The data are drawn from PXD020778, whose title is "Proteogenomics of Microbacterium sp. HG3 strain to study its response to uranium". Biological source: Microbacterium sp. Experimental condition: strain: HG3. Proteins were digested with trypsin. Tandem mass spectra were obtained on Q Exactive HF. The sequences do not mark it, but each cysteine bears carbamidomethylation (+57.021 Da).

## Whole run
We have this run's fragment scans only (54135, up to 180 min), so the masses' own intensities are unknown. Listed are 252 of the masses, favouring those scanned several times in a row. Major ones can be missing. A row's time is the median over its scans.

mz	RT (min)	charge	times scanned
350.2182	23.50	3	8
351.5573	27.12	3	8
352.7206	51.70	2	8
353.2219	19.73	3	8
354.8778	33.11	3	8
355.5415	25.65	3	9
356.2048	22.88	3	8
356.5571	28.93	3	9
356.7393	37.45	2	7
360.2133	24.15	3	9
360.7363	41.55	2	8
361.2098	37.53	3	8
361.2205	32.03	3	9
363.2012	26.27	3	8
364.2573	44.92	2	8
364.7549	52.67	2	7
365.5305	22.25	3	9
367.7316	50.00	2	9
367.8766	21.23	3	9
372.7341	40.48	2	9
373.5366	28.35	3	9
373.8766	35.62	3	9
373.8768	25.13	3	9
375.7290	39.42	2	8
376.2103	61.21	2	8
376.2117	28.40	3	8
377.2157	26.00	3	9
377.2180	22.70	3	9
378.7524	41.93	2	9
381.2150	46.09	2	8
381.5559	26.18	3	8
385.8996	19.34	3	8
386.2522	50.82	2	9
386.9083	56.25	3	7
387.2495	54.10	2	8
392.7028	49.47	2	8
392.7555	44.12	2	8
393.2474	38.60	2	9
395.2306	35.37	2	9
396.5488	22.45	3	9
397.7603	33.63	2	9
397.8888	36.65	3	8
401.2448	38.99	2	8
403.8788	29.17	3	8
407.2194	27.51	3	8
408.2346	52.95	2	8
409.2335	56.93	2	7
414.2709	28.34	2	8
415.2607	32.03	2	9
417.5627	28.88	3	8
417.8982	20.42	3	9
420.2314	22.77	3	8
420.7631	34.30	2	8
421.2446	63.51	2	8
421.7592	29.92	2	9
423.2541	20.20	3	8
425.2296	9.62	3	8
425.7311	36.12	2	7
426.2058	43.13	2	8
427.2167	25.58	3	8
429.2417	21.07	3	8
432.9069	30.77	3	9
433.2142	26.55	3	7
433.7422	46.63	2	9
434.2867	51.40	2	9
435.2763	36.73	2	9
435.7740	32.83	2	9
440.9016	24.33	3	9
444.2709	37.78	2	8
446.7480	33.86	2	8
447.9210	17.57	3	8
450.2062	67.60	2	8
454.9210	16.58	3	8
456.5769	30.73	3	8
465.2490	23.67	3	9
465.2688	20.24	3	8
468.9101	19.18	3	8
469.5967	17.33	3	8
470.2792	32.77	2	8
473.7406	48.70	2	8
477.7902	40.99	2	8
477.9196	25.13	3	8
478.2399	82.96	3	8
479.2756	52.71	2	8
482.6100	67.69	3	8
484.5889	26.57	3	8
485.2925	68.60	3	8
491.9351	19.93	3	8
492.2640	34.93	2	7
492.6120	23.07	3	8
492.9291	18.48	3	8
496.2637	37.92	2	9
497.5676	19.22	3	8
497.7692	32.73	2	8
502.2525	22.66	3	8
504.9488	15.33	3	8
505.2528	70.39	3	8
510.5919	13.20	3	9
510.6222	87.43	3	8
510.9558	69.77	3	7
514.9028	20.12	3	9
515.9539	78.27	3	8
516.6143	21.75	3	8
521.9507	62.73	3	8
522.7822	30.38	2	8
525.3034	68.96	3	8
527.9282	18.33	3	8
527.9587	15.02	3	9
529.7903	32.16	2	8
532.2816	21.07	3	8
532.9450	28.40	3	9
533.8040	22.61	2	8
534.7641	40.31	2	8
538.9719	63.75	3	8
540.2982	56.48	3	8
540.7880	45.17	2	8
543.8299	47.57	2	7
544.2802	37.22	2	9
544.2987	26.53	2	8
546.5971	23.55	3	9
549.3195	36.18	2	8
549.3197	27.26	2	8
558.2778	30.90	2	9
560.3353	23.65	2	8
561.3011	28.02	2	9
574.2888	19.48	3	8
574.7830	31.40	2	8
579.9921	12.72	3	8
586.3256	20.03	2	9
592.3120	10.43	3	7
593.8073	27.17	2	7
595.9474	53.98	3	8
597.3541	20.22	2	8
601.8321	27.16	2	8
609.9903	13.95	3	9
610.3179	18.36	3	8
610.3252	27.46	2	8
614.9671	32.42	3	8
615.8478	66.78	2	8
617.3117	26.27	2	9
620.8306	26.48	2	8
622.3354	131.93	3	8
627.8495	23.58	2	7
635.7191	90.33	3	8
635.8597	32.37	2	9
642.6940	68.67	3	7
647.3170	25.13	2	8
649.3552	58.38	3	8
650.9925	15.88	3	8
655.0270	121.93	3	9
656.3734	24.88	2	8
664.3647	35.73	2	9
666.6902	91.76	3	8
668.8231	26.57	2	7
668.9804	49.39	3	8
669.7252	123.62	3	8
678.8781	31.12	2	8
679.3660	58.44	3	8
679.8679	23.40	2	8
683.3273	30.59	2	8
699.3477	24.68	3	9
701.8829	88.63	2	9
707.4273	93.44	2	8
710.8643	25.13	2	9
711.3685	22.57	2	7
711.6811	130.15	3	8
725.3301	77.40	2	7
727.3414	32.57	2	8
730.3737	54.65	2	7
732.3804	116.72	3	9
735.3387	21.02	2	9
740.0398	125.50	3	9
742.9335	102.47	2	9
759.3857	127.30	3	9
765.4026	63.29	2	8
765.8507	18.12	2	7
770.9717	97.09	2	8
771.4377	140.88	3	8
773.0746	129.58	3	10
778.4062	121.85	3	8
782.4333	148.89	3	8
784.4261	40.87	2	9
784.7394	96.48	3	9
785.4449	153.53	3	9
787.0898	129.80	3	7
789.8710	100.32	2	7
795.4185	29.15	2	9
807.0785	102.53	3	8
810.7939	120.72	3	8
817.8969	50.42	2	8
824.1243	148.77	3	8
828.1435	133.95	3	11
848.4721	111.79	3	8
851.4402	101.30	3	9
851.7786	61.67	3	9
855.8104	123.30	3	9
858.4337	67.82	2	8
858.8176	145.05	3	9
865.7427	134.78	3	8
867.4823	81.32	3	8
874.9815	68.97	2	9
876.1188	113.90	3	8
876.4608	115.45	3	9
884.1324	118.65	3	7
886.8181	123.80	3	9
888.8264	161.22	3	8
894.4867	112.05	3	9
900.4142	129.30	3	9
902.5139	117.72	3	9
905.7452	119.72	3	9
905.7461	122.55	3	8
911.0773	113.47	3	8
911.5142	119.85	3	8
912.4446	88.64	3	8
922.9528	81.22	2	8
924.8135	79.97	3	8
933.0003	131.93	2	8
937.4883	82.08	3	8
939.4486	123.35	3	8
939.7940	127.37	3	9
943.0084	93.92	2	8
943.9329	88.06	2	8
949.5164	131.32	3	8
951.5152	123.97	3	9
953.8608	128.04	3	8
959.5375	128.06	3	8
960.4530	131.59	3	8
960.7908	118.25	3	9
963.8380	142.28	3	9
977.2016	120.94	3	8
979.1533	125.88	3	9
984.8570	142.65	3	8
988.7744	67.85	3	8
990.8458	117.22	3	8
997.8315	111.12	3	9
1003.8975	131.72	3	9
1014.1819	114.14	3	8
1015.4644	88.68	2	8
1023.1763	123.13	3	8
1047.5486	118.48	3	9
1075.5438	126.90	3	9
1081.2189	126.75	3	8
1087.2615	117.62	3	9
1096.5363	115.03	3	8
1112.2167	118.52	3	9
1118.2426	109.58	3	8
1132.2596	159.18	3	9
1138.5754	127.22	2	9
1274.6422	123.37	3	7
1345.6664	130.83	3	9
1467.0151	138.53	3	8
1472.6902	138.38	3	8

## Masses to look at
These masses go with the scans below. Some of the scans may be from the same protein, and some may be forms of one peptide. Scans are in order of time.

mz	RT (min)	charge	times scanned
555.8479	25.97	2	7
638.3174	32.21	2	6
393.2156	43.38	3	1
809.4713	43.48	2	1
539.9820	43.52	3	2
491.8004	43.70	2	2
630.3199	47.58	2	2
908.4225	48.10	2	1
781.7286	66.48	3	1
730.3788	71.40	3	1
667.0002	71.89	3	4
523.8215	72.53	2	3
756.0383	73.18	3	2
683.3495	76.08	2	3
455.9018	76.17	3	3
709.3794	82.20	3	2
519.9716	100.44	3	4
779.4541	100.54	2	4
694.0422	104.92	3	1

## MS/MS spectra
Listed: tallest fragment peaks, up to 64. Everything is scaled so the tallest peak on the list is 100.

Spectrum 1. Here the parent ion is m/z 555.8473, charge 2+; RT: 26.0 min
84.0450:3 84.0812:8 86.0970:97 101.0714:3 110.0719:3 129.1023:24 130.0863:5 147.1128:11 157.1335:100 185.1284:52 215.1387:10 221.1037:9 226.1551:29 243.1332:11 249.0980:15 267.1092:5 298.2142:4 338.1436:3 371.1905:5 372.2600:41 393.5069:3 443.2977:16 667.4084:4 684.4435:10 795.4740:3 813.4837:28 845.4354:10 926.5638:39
Assignments:
  84.0450 immonium E-H2O
  84.0812 immonium K-NH3
  86.0970 immonium L/I
  101.0714 immonium Q
  129.1023 y1-H2O
  130.0863 y1-NH3
  147.1128 y1
  157.1335 a2
  185.1284 b2
  215.1387 int. IE-CO
  226.1551 int. PK
  243.1332 int. IE
  298.2142 b3
  371.1905 int. IEQ
  372.2600 y3
  443.2977 y4
  667.4084 y6-NH3
  684.4435 y6
  795.4740 y7-H2O
  813.4837 y7
  926.5638 y8
Plausible peptides:
1. AIIEQLAPKK - near certain

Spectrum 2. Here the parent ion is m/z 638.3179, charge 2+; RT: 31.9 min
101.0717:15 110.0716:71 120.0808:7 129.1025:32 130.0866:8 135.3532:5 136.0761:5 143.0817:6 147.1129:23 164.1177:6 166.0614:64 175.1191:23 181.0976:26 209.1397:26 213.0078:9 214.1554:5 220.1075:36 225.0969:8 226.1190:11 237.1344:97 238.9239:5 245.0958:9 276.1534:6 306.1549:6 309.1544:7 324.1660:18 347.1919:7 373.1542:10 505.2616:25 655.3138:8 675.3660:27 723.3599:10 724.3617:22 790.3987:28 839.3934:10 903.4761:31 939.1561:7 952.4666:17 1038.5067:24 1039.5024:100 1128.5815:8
Assignments:
  101.0717 immonium Q
  129.1025 y1-H2O
  130.0866 y1-NH3
  147.1129 y1
  181.0976 b2-CH4SO
  245.0958 b2
  276.1534 y2
  309.1544 b3-CH4SO
  347.1919 y3
  373.1542 b3
  505.2616 y5
  675.3660 y7
  790.3987 y8
  903.4761 y9
  1128.5815 y11
Plausible peptides:
1. M[+15.9949]PQLDGISAAEK - near certain

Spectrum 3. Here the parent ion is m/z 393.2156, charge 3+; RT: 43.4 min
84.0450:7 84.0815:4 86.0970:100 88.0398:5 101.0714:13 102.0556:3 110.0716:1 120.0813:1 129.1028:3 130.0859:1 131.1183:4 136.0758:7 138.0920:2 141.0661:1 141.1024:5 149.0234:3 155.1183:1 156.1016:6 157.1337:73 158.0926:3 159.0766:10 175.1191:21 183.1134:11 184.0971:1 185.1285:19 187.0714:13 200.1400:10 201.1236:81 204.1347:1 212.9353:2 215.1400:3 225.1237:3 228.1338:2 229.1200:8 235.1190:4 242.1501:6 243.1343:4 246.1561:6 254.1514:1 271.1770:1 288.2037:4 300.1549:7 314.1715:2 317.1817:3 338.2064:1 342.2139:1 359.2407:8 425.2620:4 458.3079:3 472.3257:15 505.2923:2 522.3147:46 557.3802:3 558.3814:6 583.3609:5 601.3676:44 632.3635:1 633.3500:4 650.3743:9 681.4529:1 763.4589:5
Assignments:
  84.0450 immonium Q-NH3
  86.0970 immonium L/I
  88.0398 a1
  101.0714 immonium Q
  110.0716 immonium H
  157.1337 int. AL-CO
  158.0926 y1-NH3
  159.0766 int. DA-CO
  175.1191 y1
  185.1285 int. AL
  187.0714 int. DA
  201.1236 a2
  229.1200 b2
  235.1190 int. PH
  242.1501 int. LQ
  271.1770 y2-NH3
  288.2037 y2
  300.1549 int. LDA
  317.1817 y8+++
  425.2620 y3
  505.2923 y4-NH3
  522.3147 y4
  633.3500 y5-NH3
  650.3743 y5
  763.4589 y6
Plausible peptides:
1. DLDALQPHIR - near certain

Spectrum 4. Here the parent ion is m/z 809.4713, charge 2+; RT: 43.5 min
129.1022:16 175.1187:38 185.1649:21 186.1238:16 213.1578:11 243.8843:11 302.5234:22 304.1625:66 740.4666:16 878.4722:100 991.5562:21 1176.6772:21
Assignments:
  175.1187 y1
  185.1649 a2
  186.1238 int. GK
  213.1578 b2
  740.4666 b8
  878.4722 y8
  991.5562 y9
  1176.6772 y11
Plausible peptides:
1. LVTGAGKLPATYGLTR - very likely

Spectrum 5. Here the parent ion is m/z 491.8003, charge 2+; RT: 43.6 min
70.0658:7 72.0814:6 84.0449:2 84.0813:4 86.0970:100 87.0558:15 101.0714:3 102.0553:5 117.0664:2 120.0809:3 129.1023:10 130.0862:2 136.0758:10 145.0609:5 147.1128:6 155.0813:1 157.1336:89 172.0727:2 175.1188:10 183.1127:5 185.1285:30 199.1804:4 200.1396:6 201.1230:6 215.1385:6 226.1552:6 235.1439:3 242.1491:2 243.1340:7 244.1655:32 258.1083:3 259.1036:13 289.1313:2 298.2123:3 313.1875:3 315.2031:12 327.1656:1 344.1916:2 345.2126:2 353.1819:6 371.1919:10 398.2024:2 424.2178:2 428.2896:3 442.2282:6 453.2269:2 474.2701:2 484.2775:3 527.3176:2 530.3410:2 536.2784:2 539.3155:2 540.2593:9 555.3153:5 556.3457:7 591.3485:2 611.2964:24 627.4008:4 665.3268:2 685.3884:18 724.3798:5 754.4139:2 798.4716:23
Against scan 1, the neutral mass is about 128.09 Da lighter. The peaks in common include that scan's b2, b3 and y1. Moved by the same mass: scan 1's y3 to 244.1655 (y2 here), y4 to 315.2031 (y3 here), y6 to 556.3457 (y5 here), y7 to 685.3884 (y6 here), y8 to 798.4716 (y7 here).
Assignments:
  70.0658 immonium P
  84.0449 immonium E-H2O
  84.0813 immonium K-NH3
  86.0970 immonium L/I
  101.0714 immonium Q
  102.0553 immonium E
  129.1023 y1-H2O
  130.0862 y1-NH3
  147.1128 y1
  157.1336 a2
  185.1285 b2
  215.1385 int. IE-CO
  226.1552 y2-H2O
  242.1491 int. QL
  243.1340 int. IE
  244.1655 y2
  258.1083 int. EQ
  298.2123 b3
  313.1875 int. QLA
  315.2031 y3
  353.1819 int. IEQ-H2O
  371.1919 int. IEQ
  428.2896 y4
  442.2282 int. EQLA
  484.2775 int. IIEQ
  527.3176 a5
  539.3155 y5-NH3
  555.3153 b5
  556.3457 y5
  685.3884 y6
  798.4716 y7
Plausible peptides:
1. AIIEQLAPK - near certain
Likely co-fragmented peptide: SGNIASFMR, charge 2, m/z 491.74; its peaks: b2 145.0609, y1 175.1188, b3 259.1036, y3 453.2269, y4 540.2593, y5 611.2964, y6 724.3798

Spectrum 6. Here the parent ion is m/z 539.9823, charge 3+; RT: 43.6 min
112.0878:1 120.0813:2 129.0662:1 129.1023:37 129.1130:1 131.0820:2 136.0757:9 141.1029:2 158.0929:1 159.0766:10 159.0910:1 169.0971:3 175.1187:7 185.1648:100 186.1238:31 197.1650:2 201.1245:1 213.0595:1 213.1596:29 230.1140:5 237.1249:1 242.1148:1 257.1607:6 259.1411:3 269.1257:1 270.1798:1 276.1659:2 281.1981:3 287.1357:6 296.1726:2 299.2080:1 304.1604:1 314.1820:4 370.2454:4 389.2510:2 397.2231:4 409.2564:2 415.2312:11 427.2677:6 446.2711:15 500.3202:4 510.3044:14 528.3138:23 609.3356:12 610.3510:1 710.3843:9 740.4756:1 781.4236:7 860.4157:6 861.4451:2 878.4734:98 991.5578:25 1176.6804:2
The same neutral mass as scan 4, in a different charge state and at about the same time. Shared peaks include scan 4's b2, y1, y8, y9 and y11.
Assignments:
  112.0878 immonium R-NH3
  129.0662 int. GA
  129.1130 immonium R
  131.0820 int. TG-CO
  136.0757 immonium Y
  141.1029 int. PA-CO
  158.0929 y1-NH3
  159.0766 int. TG
  169.0971 int. PA
  175.1187 y1
  185.1648 a2
  186.1238 y3-H2O++
  201.1245 int. VT
  213.1596 b2
  230.1140 int. TGA
  257.1607 int. AGK
  259.1411 y2-NH3
  276.1659 y2
  287.1357 int. TGAG
  299.2080 int. GKL
  314.1820 int. GAGK
  370.2454 int. AGKL
  389.2510 y3
  446.2711 y4
  609.3356 y5
  610.3510 b7-NH3
  710.3843 y6
  781.4236 y7
  861.4451 y8-NH3
  878.4734 y8
  991.5578 y9
  1176.6804 y11
Plausible peptides:
1. LVTGAGKLPATYGLTR - near certain

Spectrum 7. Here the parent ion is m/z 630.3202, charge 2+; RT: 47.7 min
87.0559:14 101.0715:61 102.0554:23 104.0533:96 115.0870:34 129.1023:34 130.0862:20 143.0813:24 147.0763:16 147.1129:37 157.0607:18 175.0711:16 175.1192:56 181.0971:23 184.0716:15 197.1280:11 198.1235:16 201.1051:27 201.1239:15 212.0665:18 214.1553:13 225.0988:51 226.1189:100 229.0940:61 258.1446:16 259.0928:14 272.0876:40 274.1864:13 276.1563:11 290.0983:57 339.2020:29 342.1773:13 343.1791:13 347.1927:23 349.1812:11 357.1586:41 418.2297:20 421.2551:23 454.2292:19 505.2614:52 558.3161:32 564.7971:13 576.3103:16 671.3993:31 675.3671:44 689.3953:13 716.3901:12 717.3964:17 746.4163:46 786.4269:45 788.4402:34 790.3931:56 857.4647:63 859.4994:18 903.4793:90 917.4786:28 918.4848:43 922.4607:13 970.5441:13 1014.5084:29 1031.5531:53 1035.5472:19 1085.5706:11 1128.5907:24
Relative to scan 2, this peptide measures about 16.00 Da lighter. Shared peaks include that scan's y1, y2, y3, y5, y7, y8, y9 and y11. Moved by the same mass: scan 2's b3 to 357.1586.
Assignments:
  101.0715 immonium Q
  102.0554 immonium E
  104.0533 immonium M
  129.1023 y1-H2O
  130.0862 y1-NH3
  147.1129 y1
  201.1051 a2
  258.1446 y2-H2O
  276.1563 y2
  339.2020 int. PQL
  347.1927 y3
  357.1586 b3
  418.2297 y4
  454.2292 int. PQLD
  505.2614 y5
  564.7971 y11++
  675.3671 y7
  790.3931 y8
  903.4793 y9
  1014.5084 y10-NH3
  1128.5907 y11
Plausible peptides:
1. MPQLDGISAAEK - near certain
Likely co-fragmented peptide: AAEELGINISSR, charge 2, m/z 630.33; its peaks: b2 143.0813, y1 175.1192, y3 349.1812, y5 576.3103, y6 689.3953, y7 746.4163, y8 859.4994

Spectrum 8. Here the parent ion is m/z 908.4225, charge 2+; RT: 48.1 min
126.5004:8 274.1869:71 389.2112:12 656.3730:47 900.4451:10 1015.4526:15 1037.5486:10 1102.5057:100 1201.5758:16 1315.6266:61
Assignments:
  274.1869 y2
  389.2112 y3
  656.3730 y6
  900.4451 y8
  1015.4526 y9
  1102.5057 y10
  1201.5758 y11
  1315.6266 y12
Plausible peptides:
1. AASDGVNVSDEDGPIDVR - very likely

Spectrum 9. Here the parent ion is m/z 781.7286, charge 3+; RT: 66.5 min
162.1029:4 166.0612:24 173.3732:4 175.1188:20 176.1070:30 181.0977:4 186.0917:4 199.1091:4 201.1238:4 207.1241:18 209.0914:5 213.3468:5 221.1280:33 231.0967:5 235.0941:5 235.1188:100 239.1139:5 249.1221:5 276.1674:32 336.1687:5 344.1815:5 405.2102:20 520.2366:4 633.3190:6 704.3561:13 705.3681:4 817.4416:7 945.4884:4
Assignments:
  175.1188 y1
  221.1280 a2
  249.1221 b2
  276.1674 y2
  336.1687 int. TPH
  405.2102 y3
  520.2366 y4
  633.3190 y5
  704.3561 y6
  817.4416 y7
Plausible peptides:
1. FTPHTIVDREAMQLALDETR - very likely

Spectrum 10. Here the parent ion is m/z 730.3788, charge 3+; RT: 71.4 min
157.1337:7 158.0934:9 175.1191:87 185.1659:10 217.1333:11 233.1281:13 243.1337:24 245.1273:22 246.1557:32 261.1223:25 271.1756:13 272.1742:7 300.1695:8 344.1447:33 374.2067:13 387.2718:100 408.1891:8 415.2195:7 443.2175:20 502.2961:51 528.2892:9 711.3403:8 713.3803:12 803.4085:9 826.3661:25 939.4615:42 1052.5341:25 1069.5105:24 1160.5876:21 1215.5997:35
Assignments: -
Plausible peptides: no peptide assigned

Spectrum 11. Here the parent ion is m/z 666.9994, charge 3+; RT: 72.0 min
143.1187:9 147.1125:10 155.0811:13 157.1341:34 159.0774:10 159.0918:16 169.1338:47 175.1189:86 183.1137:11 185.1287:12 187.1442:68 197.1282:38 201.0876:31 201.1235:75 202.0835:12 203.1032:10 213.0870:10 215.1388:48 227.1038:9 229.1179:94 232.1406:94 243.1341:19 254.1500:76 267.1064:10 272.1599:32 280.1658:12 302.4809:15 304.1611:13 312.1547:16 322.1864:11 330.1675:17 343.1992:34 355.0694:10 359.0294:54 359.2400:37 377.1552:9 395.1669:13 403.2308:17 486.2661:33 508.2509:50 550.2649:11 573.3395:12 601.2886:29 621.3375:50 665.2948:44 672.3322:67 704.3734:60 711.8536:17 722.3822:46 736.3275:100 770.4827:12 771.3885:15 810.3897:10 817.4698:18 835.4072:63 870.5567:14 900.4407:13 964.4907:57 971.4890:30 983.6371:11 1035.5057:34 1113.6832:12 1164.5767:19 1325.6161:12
Assignments:
  175.1189 y1
  267.1064 b2
  304.1611 y2
  377.1552 b3-H2O
  395.1669 b3
  403.2308 y3
  486.2661 y4-CH4SO
  508.2509 b4
  550.2649 y4
  621.3375 b5
  665.2948 y5
  672.3322 y6-CH4SO
  704.3734 b6-H2O
  722.3822 b6
  736.3275 y6
  835.4072 y7
  900.4407 y8-CH4SO
  1164.5767 b10
Plausible peptides:
1. HEQIITLEAEVADM[+15.9949]VER - near certain

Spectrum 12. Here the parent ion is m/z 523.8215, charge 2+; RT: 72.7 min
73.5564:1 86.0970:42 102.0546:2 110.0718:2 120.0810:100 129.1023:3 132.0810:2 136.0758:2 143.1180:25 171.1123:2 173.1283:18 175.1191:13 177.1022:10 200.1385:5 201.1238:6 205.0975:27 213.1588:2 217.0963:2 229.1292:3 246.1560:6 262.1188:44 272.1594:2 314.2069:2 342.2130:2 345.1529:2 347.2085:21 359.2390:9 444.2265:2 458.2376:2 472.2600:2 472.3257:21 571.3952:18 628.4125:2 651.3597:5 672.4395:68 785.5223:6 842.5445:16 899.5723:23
Assignments:
  86.0970 immonium L/I
  120.0810 immonium F
  143.1180 int. GL-CO
  171.1123 int. GL
  173.1283 int. TV-CO
  175.1191 y1
  177.1022 a2
  201.1238 int. TV
  205.0975 b2
  213.1588 int. VI
  229.1292 y2-NH3
  246.1560 y2
  262.1188 b3
  272.1594 int. GLT
  314.2069 int. LTV
  342.2130 y3-NH3
  359.2390 y3
  458.2376 b5-H2O
  472.3257 y4
  571.3952 y5
  672.4395 y6
  785.5223 y7
  842.5445 y8
  899.5723 y9
Plausible peptides:
1. FGGLTVILAR - toss-up
2. FGGITVILAR - toss-up
The sequence fits with Ile and with Leu.

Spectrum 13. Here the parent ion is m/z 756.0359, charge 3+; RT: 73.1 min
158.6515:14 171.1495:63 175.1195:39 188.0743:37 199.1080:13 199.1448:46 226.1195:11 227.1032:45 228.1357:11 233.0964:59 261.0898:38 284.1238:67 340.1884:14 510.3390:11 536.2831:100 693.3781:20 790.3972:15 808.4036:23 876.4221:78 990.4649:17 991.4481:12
Assignments:
  171.1495 a2
  175.1195 y1
  199.1448 b2
  226.1195 int. PQ
  536.2831 y4
  876.4221 y7
  991.4481 y8
Plausible peptides:
1. VVEYGTADDVILDPQDPYTR - very likely

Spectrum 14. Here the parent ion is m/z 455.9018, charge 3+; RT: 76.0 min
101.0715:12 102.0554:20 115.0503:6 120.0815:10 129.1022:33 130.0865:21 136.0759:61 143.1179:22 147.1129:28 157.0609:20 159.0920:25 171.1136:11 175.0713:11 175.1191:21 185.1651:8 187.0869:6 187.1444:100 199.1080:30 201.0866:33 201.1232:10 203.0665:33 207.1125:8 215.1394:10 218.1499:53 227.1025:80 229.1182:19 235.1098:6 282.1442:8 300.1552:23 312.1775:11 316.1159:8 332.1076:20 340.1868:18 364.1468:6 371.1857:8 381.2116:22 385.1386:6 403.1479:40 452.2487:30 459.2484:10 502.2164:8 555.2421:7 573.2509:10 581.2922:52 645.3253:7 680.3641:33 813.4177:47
Assignments:
  102.0554 immonium E
  129.1022 y1-H2O
  130.0865 y1-NH3
  136.0759 immonium Y
  143.1179 int. AV-CO
  147.1129 y1
  171.1136 int. AV
  175.0713 a2
  201.0866 int. EA
  201.1232 y2-NH3
  203.0665 b2
  207.1125 int. AY-CO
  218.1499 y2
  229.1182 int. VE
  235.1098 int. AY
  282.1442 y5-H2O++
  300.1552 int. EAV
  316.1159 int. DEA
  332.1076 b3
  381.2116 y3
  385.1386 b4-H2O
  403.1479 b4
  452.2487 y4
  502.2164 b5
  555.2421 b6-H2O
  573.2509 b6
  581.2922 y5
  680.3641 y6
Plausible peptides:
1. SDEAVALVEAYAK - near certain

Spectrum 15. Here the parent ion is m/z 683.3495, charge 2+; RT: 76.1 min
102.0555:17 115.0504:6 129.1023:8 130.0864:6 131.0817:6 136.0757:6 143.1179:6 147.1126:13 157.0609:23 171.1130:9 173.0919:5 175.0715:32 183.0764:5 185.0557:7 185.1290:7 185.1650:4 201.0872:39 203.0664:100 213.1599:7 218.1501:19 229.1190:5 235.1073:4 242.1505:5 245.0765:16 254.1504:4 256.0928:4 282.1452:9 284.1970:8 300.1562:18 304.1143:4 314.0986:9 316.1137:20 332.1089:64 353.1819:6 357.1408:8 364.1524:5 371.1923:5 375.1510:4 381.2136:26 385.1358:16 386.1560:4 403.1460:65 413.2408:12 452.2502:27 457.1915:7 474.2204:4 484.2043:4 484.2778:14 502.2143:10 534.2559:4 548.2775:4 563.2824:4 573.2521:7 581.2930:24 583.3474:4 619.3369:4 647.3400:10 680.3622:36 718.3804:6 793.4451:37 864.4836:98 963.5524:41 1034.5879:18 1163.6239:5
The same neutral mass as scan 14, at another charge and at about the same time. The peaks in common include scan 14's b5, b6, y1, y2, y3, y4, y5 and y6.
Assignments:
  102.0555 immonium E
  129.1023 y1-H2O
  130.0864 y1-NH3
  136.0757 immonium Y
  143.1179 int. AV-CO
  147.1126 y1
  171.1130 int. AV
  173.0919 int. EA-CO
  175.0715 a2
  183.0764 int. EA-H2O
  185.0557 b2-H2O
  185.1290 int. AL
  185.1650 int. LV-CO
  201.0872 int. EA
  203.0664 b2
  213.1599 int. LV
  218.1501 y2
  229.1190 int. VE
  235.1073 int. AY
  242.1505 int. AVA
  245.0765 int. DE
  282.1452 int. EAV-H2O
  284.1970 int. VAL
  300.1562 int. EAV
  304.1143 a3
  314.0986 b3-H2O
  316.1137 int. DEA
  332.1089 b3
  364.1524 int. EAY
  371.1923 int. EAVA
  375.1510 a4
  381.2136 y3
  385.1358 b4-H2O
  403.1460 b4
  413.2408 int. ALVE
  452.2502 y4
  474.2204 a5
  484.2043 b5-H2O
  502.2143 b5
  563.2824 y5-H2O
  573.2521 b6
  581.2930 y5
  680.3622 y6
  793.4451 y7
  864.4836 y8
  963.5524 y9
  1034.5879 y10
  1163.6239 y11
Plausible peptides:
1. SDEAVALVEAYAK - near certain

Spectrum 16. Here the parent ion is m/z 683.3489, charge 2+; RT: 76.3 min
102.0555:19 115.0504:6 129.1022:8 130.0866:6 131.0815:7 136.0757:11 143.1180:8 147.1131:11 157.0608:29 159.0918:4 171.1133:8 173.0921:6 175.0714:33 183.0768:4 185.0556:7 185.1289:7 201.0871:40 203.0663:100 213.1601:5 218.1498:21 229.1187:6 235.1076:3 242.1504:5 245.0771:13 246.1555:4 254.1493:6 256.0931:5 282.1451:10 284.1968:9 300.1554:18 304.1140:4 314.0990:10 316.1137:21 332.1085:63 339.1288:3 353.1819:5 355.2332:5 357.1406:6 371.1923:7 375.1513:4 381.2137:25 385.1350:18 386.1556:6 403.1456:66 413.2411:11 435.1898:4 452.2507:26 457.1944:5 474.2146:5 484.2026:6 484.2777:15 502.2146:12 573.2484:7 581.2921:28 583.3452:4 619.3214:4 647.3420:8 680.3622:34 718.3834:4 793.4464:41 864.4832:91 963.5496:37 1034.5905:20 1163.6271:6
The same neutral mass as scan 14, at another charge and at about the same time. The peaks in common include scan 14's b5, b6, y1, y2, y3, y4, y5 and y6.
Assignments:
  102.0555 immonium E
  129.1022 y1-H2O
  130.0866 y1-NH3
  136.0757 immonium Y
  143.1180 int. AV-CO
  147.1131 y1
  171.1133 int. AV
  173.0921 int. EA-CO
  175.0714 a2
  183.0768 int. EA-H2O
  185.0556 b2-H2O
  185.1289 int. AL
  201.0871 int. EA
  203.0663 b2
  213.1601 int. LV
  218.1498 y2
  229.1187 int. VE
  235.1076 int. AY
  242.1504 int. AVA
  245.0771 int. DE
  282.1451 int. EAV-H2O
  284.1968 int. VAL
  300.1554 int. EAV
  304.1140 a3
  314.0990 b3-H2O
  316.1137 int. DEA
  332.1085 b3
  355.2332 int. AVAL
  371.1923 int. EAVA
  375.1513 a4
  381.2137 y3
  385.1350 b4-H2O
  403.1456 b4
  413.2411 int. ALVE
  435.1898 int. EAYA
  452.2507 y4
  484.2026 b5-H2O
  502.2146 b5
  573.2484 b6
  581.2921 y5
  680.3622 y6
  793.4464 y7
  864.4832 y8
  963.5496 y9
  1034.5905 y10
  1163.6271 y11
Plausible peptides:
1. SDEAVALVEAYAK - near certain

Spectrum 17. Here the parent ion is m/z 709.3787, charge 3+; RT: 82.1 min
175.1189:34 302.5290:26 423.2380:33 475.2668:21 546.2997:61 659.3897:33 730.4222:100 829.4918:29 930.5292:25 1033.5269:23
Assignments:
  175.1189 y1
  423.2380 b4
  475.2668 y4
  546.2997 y5
  659.3897 y6
  730.4222 y7
  829.4918 y8
  930.5292 y9
  1033.5269 b10
Plausible peptides:
1. SVHVAPALEEYTVALAQATR - very likely

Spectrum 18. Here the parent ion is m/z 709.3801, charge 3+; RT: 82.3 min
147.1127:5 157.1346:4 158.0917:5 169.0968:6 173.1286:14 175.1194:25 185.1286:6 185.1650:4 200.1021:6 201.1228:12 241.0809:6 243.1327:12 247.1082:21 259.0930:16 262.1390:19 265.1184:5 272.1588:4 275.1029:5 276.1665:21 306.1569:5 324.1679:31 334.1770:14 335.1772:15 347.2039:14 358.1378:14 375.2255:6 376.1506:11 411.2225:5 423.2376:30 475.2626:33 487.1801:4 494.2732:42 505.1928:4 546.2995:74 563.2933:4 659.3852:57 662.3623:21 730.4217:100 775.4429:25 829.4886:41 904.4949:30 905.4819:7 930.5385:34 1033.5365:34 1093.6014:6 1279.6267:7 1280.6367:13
The same precursor as scan 17 and at about the same time. The peaks in common include scan 17's b10, y1, y4, y5, y6, y7, y8 and y9.
Assignments:
  157.1346 int. AL-CO
  158.0917 y1-NH3
  169.0968 b2-H2O
  173.1286 int. TV-CO
  175.1194 y1
  185.1286 int. AL
  200.1021 int. AQ
  201.1228 int. TV
  241.0809 int. EE-H2O
  243.1327 int. LE
  247.1082 int. YT-H2O
  259.0930 int. EE
  265.1184 int. YT
  272.1588 int. TVA
  276.1665 y2
  306.1569 b3-H2O
  324.1679 b3
  347.2039 y3
  411.2225 int. PALE
  423.2376 b4
  475.2626 y4
  494.2732 b5
  546.2995 y5
  659.3852 y6
  662.3623 b7
  730.4217 y7
  775.4429 b8
  829.4886 y8
  904.4949 b9
  930.5385 y9
  1033.5365 b10
  1093.6014 y10
  1279.6267 b12-H2O
Plausible peptides:
1. SVHVAPALEEYTVALAQATR - near certain

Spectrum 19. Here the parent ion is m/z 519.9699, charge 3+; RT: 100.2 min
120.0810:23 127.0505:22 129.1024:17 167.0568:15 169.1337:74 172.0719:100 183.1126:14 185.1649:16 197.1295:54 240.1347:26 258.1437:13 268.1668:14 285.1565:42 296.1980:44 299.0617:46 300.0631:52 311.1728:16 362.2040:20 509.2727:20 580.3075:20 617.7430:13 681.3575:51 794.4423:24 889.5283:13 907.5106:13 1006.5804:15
Assignments:
  120.0810 immonium F
  129.1024 y1-H2O
  169.1337 int. PV-CO
  172.0719 b2
  197.1295 int. PV
  258.1437 y2-NH3
  268.1668 int. APV
  285.1565 b3
  296.1980 int. PVV
  362.2040 y3
  509.2727 y4
  580.3075 y5
  681.3575 y6
  794.4423 y7
Plausible peptides:
1. GNIAPVVLLTAFSQK - near certain

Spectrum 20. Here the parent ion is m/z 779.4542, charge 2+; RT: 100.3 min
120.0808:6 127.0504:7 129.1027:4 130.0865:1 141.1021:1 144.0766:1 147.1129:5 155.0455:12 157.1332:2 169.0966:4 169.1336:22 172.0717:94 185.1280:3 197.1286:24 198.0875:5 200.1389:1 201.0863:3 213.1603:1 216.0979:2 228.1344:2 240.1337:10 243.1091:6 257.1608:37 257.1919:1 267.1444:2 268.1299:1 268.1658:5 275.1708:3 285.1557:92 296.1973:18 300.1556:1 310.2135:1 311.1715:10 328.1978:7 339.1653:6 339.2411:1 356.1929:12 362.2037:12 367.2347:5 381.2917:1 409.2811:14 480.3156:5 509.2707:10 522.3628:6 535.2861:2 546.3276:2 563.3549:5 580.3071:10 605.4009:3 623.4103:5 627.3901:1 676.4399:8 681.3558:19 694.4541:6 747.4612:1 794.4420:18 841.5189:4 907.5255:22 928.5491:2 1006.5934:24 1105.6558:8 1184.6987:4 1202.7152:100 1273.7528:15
Same neutral mass as scan 19, at another charge and at about the same time. Recurring here: scan 19's b2, b3, y3, y4, y5, y6 and y7.
Assignments:
  120.0808 immonium F
  129.1027 y1-H2O
  130.0865 y1-NH3
  141.1021 int. AP-CO
  144.0766 a2
  147.1129 y1
  155.0455 b2-NH3
  157.1332 int. IA-CO
  169.0966 int. AP
  169.1336 int. PV-CO
  172.0717 b2
  185.1280 int. IA
  197.1286 int. PV
  198.0875 int. SQ-H2O
  200.1389 int. NI-CO
  213.1603 int. VL
  216.0979 int. SQ
  228.1344 int. NI
  257.1608 a3
  267.1444 b3-H2O
  268.1299 b3-NH3
  268.1658 int. APV
  275.1708 y2
  285.1557 b3
  296.1973 int. PVV
  328.1978 a4
  339.1653 b4-NH3
  356.1929 b4
  362.2037 y3
  367.2347 int. APVV
  409.2811 int. PVVL
  509.2707 y4
  522.3628 int. PVVLL
  535.2861 b6-NH3
  580.3071 y5
  623.4103 int. PVVLLT
  681.3558 y6
  794.4420 y7
  907.5255 y8
  1006.5934 y9
  1105.6558 y10
  1184.6987 y11-H2O
  1202.7152 y11
  1273.7528 y12
Plausible peptides:
1. GNIAPVVLLTAFSQK - near certain

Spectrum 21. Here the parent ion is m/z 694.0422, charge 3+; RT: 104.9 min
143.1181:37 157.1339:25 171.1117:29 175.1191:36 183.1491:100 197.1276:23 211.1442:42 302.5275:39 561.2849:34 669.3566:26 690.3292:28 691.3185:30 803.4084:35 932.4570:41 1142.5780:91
Assignments:
  143.1181 int. GI-CO
  171.1117 int. GI
  175.1191 y1
  183.1491 int. PL-CO
  197.1276 int. VP
  211.1442 int. PL
  561.2849 y5
  669.3566 b7
  690.3292 y6
  803.4084 y7
  932.4570 y8
  1142.5780 y10
Plausible peptides:
1. QGAEGIILGVPLELESPAMR - very likely

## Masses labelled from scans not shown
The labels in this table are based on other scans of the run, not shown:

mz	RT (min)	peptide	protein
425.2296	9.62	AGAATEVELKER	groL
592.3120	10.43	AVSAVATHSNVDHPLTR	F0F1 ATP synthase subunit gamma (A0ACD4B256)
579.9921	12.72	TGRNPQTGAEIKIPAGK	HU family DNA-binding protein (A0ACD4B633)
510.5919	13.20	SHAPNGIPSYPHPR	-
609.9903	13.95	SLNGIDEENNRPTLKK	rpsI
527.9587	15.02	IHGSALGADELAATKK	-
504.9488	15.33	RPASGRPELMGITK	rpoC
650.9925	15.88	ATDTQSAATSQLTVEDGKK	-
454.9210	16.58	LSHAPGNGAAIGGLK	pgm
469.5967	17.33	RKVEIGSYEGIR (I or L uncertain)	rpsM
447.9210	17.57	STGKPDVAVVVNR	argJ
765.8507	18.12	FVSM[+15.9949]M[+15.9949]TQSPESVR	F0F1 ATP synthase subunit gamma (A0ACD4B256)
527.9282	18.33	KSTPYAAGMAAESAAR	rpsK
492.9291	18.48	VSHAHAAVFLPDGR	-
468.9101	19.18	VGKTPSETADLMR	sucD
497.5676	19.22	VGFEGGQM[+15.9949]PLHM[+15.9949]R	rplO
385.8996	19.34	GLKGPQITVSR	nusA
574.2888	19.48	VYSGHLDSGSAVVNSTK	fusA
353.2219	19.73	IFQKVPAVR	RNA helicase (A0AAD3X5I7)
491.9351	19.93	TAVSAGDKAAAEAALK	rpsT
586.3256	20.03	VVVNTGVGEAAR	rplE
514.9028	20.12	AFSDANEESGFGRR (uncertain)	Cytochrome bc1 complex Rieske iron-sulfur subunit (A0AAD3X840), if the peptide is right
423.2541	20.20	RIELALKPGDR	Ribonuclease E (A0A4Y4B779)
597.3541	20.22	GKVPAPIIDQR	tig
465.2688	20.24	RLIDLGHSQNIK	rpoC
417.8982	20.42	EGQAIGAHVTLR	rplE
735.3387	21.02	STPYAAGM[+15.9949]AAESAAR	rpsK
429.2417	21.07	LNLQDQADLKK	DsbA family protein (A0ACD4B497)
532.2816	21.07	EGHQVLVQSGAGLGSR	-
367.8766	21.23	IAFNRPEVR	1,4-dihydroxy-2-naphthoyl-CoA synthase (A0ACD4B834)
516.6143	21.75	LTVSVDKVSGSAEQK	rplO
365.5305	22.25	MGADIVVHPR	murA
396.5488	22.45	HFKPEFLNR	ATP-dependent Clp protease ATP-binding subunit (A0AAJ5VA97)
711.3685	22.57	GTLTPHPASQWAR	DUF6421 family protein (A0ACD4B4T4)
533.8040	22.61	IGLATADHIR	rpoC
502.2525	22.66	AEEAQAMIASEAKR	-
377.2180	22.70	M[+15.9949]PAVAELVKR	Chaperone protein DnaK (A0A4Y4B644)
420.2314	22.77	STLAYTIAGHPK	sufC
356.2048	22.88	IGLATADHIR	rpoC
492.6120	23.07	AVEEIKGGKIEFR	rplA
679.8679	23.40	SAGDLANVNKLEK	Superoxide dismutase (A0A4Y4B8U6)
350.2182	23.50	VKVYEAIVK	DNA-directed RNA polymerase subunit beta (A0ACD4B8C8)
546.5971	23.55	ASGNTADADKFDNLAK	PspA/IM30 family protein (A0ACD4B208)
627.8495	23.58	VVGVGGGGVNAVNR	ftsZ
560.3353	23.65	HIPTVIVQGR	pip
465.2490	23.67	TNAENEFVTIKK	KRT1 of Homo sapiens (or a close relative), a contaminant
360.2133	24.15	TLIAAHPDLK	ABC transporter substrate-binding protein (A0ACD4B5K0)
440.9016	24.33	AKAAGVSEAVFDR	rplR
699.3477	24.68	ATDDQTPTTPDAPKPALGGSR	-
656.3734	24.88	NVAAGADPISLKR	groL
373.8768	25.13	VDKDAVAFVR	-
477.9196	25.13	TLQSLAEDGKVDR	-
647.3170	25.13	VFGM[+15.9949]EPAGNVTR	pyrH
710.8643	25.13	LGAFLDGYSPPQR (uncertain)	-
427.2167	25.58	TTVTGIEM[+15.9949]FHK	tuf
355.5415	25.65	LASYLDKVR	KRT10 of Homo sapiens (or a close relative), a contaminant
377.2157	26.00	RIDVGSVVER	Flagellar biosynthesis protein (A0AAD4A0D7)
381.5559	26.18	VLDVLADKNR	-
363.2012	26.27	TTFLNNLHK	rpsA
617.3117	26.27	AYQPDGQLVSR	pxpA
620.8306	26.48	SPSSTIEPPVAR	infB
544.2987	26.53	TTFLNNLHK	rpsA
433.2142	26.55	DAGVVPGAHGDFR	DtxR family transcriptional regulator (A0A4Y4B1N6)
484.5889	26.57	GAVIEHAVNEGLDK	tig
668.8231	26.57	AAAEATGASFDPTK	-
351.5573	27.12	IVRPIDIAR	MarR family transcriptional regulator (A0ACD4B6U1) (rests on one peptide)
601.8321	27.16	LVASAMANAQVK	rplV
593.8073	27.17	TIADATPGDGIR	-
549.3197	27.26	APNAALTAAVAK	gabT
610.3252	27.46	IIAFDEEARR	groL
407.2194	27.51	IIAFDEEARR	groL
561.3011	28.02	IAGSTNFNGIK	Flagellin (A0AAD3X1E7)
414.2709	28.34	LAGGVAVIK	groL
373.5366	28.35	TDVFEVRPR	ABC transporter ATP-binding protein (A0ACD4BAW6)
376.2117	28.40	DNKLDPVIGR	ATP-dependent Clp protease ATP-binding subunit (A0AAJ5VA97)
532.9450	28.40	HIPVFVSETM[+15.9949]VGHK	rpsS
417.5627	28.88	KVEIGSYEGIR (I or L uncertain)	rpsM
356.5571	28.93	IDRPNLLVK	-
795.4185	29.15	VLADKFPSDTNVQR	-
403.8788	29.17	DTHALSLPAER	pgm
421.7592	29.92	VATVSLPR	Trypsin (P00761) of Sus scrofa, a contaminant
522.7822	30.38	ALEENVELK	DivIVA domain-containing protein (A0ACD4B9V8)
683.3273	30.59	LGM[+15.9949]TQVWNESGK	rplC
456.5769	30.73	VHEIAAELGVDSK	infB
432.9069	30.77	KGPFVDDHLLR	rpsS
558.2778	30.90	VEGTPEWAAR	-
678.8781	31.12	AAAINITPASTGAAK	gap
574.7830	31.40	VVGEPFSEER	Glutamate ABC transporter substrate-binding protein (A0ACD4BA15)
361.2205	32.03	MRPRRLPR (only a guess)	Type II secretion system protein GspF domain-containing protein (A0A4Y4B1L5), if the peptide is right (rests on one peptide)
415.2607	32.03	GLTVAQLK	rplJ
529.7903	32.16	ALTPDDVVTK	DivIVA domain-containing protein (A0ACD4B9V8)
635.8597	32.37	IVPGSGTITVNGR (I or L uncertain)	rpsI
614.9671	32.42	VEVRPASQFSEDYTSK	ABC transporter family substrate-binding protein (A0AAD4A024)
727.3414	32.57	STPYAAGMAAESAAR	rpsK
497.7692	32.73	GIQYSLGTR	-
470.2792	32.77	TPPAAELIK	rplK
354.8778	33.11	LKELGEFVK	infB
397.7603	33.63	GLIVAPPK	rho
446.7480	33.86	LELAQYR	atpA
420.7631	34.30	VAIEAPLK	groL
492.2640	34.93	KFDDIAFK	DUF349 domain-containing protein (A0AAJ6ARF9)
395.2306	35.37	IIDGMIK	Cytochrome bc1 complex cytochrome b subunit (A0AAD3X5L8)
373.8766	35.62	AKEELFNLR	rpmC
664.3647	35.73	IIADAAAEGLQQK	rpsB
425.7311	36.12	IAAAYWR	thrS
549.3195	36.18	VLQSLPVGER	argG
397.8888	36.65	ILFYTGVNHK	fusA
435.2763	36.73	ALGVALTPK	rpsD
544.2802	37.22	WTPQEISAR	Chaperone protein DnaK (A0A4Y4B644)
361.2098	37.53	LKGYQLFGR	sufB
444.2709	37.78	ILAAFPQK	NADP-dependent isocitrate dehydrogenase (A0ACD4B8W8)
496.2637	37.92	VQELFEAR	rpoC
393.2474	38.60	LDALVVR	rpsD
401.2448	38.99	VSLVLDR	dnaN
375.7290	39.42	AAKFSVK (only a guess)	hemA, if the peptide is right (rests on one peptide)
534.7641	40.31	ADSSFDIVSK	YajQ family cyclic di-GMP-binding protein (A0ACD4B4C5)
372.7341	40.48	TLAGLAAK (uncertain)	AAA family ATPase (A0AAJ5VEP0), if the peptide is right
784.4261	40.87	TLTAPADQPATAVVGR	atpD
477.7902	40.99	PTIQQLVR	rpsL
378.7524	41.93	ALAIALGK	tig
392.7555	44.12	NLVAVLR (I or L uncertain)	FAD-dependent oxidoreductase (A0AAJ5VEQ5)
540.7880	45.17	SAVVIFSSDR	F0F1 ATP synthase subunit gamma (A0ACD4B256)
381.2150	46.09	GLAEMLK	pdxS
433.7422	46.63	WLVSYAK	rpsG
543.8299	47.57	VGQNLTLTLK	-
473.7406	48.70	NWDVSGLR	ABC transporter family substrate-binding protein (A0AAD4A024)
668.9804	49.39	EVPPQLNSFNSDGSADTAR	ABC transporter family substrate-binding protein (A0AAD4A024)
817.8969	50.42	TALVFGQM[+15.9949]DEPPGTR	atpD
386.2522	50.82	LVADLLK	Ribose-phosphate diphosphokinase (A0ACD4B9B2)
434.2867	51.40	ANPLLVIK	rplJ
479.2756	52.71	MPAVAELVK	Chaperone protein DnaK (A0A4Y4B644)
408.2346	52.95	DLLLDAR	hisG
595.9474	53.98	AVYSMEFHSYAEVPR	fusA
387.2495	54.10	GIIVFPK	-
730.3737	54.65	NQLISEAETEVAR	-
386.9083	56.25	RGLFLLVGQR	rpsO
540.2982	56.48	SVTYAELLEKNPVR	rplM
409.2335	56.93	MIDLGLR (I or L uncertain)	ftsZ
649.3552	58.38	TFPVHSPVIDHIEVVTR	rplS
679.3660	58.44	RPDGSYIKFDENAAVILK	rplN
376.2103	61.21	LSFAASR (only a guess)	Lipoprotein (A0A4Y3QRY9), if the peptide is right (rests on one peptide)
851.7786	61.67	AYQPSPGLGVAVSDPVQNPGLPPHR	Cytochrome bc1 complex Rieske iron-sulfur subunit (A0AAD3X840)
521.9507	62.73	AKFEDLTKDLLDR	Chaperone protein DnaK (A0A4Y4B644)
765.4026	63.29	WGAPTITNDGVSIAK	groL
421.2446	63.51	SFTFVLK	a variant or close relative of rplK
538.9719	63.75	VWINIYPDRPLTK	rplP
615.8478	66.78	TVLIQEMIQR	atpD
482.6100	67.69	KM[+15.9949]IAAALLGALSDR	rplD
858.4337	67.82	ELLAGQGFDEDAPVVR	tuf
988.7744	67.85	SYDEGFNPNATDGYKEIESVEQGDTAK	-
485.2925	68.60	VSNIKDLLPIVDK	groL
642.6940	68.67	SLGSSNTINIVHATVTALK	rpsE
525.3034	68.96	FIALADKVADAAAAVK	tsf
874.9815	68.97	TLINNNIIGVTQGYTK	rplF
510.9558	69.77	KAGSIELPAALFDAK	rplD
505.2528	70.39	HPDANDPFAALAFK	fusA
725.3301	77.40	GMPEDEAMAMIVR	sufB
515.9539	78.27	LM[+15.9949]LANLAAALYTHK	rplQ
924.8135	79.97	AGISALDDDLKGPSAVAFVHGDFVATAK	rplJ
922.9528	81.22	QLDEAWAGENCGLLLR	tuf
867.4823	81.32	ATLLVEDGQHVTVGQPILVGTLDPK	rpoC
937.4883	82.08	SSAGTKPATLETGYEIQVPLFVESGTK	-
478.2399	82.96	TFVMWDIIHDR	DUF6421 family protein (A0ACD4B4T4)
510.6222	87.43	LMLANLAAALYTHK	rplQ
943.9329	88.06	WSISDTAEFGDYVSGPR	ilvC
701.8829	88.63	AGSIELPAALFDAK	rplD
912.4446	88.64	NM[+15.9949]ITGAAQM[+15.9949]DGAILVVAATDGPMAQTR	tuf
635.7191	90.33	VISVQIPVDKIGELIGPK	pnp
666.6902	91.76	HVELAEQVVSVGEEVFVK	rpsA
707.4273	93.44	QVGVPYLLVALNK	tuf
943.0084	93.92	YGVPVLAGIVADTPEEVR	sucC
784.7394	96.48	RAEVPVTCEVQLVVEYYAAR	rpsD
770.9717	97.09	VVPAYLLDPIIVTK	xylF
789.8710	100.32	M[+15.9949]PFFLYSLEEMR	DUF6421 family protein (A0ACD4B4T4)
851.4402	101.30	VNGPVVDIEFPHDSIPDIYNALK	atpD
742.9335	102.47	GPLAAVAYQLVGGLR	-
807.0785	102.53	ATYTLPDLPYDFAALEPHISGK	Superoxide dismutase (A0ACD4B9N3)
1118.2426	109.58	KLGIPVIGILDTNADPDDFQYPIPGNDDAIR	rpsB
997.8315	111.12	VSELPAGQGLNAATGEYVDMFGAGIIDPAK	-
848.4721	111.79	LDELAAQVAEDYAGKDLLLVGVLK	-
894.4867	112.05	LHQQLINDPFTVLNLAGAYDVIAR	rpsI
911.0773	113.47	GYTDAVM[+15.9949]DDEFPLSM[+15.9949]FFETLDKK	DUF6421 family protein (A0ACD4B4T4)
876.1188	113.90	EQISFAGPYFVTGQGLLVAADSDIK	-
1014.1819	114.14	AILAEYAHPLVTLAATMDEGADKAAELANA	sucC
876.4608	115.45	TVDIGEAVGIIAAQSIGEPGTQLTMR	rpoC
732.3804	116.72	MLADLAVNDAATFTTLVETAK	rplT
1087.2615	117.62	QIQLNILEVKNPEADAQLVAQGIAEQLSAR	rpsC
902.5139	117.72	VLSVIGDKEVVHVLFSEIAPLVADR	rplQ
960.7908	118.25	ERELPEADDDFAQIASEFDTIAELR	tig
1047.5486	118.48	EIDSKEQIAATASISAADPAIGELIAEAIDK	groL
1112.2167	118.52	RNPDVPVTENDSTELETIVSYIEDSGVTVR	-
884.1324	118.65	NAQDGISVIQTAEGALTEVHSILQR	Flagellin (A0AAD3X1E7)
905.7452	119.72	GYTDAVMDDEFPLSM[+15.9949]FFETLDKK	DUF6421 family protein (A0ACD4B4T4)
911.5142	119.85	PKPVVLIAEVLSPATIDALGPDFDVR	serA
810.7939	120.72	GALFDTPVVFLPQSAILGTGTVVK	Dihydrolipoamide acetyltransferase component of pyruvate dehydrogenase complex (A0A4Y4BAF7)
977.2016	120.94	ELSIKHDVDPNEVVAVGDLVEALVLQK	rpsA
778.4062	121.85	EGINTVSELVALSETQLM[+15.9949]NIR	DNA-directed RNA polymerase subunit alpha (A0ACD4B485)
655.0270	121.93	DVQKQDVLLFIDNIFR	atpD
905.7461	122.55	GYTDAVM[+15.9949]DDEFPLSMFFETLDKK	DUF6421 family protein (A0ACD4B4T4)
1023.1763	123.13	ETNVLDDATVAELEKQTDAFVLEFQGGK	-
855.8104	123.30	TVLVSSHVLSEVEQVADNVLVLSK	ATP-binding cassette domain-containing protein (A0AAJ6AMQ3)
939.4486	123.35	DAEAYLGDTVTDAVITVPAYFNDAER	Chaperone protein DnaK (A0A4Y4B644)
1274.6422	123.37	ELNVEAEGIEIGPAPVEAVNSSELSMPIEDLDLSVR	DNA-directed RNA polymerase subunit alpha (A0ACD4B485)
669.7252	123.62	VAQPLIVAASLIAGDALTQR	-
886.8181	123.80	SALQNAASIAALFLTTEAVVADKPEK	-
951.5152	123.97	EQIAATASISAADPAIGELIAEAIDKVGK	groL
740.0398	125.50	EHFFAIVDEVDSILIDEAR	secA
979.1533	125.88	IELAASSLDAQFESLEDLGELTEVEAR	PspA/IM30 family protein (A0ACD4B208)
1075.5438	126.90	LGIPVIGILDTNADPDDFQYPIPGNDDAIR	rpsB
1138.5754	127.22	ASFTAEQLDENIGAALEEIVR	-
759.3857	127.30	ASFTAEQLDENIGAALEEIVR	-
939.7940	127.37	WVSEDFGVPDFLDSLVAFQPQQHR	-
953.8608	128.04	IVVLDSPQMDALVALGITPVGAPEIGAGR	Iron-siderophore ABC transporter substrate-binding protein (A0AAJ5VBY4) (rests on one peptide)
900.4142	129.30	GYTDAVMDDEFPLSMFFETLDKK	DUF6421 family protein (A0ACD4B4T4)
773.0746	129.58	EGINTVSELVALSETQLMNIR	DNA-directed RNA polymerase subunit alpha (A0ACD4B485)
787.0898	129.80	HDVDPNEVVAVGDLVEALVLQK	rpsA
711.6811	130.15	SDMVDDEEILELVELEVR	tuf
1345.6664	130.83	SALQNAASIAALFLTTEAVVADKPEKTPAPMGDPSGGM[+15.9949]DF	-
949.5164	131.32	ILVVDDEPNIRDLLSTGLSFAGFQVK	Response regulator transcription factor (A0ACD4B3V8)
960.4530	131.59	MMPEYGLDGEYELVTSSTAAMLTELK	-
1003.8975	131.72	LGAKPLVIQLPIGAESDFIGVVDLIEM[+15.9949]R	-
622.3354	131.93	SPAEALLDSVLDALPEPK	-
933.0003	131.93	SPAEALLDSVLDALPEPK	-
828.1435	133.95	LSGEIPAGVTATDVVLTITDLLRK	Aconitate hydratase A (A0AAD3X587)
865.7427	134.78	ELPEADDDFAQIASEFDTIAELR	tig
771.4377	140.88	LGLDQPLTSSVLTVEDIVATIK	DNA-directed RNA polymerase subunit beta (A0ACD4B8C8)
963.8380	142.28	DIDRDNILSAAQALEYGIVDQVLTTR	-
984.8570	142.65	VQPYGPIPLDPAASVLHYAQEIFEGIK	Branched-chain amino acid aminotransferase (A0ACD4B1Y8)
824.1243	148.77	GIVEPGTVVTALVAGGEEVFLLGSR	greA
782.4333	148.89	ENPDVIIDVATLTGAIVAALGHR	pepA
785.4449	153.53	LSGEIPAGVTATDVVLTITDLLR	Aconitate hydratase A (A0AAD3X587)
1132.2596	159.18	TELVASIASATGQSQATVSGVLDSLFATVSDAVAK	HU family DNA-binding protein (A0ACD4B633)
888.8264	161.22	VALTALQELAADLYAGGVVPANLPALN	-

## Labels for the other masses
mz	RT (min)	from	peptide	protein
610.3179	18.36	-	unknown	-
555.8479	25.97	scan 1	AIIEQLAPKK	Response regulator (A0ACD4BCA7)
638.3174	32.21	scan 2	M[+15.9949]PQLDGISAAEK	Response regulator (A0ACD4BCA7)
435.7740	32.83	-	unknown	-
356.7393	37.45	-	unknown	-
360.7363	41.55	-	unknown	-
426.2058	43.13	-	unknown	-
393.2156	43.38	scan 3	DLDALQPHIR	-
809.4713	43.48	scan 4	LVTGAGKLPATYGLTR	-
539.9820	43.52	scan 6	LVTGAGKLPATYGLTR	-
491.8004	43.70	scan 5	AIIEQLAPK	Response regulator (A0ACD4BCA7)
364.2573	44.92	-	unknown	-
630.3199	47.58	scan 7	MPQLDGISAAEK	Response regulator (A0ACD4BCA7)
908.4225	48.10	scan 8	AASDGVNVSDEDGPIDVR	-
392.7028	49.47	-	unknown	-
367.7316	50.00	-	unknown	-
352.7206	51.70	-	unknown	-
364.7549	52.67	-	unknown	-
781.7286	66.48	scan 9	FTPHTIVDREAMQLALDETR	-
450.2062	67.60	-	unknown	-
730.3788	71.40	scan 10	unknown	-
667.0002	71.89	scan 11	HEQIITLEAEVADM[+15.9949]VER	Response regulator (A0ACD4BCA7)
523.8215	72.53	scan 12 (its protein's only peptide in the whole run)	FGGLTVILAR (I or L uncertain)	VTT domain-containing protein (A0A4Y4B7A7) (rests on one peptide)
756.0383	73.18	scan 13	VVEYGTADDVILDPQDPYTR	-
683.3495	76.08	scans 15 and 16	SDEAVALVEAYAK	-
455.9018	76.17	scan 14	SDEAVALVEAYAK	-
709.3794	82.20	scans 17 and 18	SVHVAPALEEYTVALAQATR	-
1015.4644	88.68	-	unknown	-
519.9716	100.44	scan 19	GNIAPVVLLTAFSQK	Response regulator (A0ACD4BCA7)
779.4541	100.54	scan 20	GNIAPVVLLTAFSQK	Response regulator (A0ACD4BCA7)
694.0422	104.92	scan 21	QGAEGIILGVPLELESPAMR	-
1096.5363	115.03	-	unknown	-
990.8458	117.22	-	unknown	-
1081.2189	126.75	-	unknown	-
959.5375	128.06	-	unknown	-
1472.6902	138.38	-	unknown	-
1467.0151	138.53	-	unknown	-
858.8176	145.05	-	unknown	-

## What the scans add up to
- Scans 1, 2, 5, 7, 11, 19 and 20: 5 peptides of Response regulator (NMQ05_09030, A0ACD4BCA7, Microbacterium maritypicum). These scans cover residues 71-82, 86-100, 135-151 and 197-206 of its 206 residues.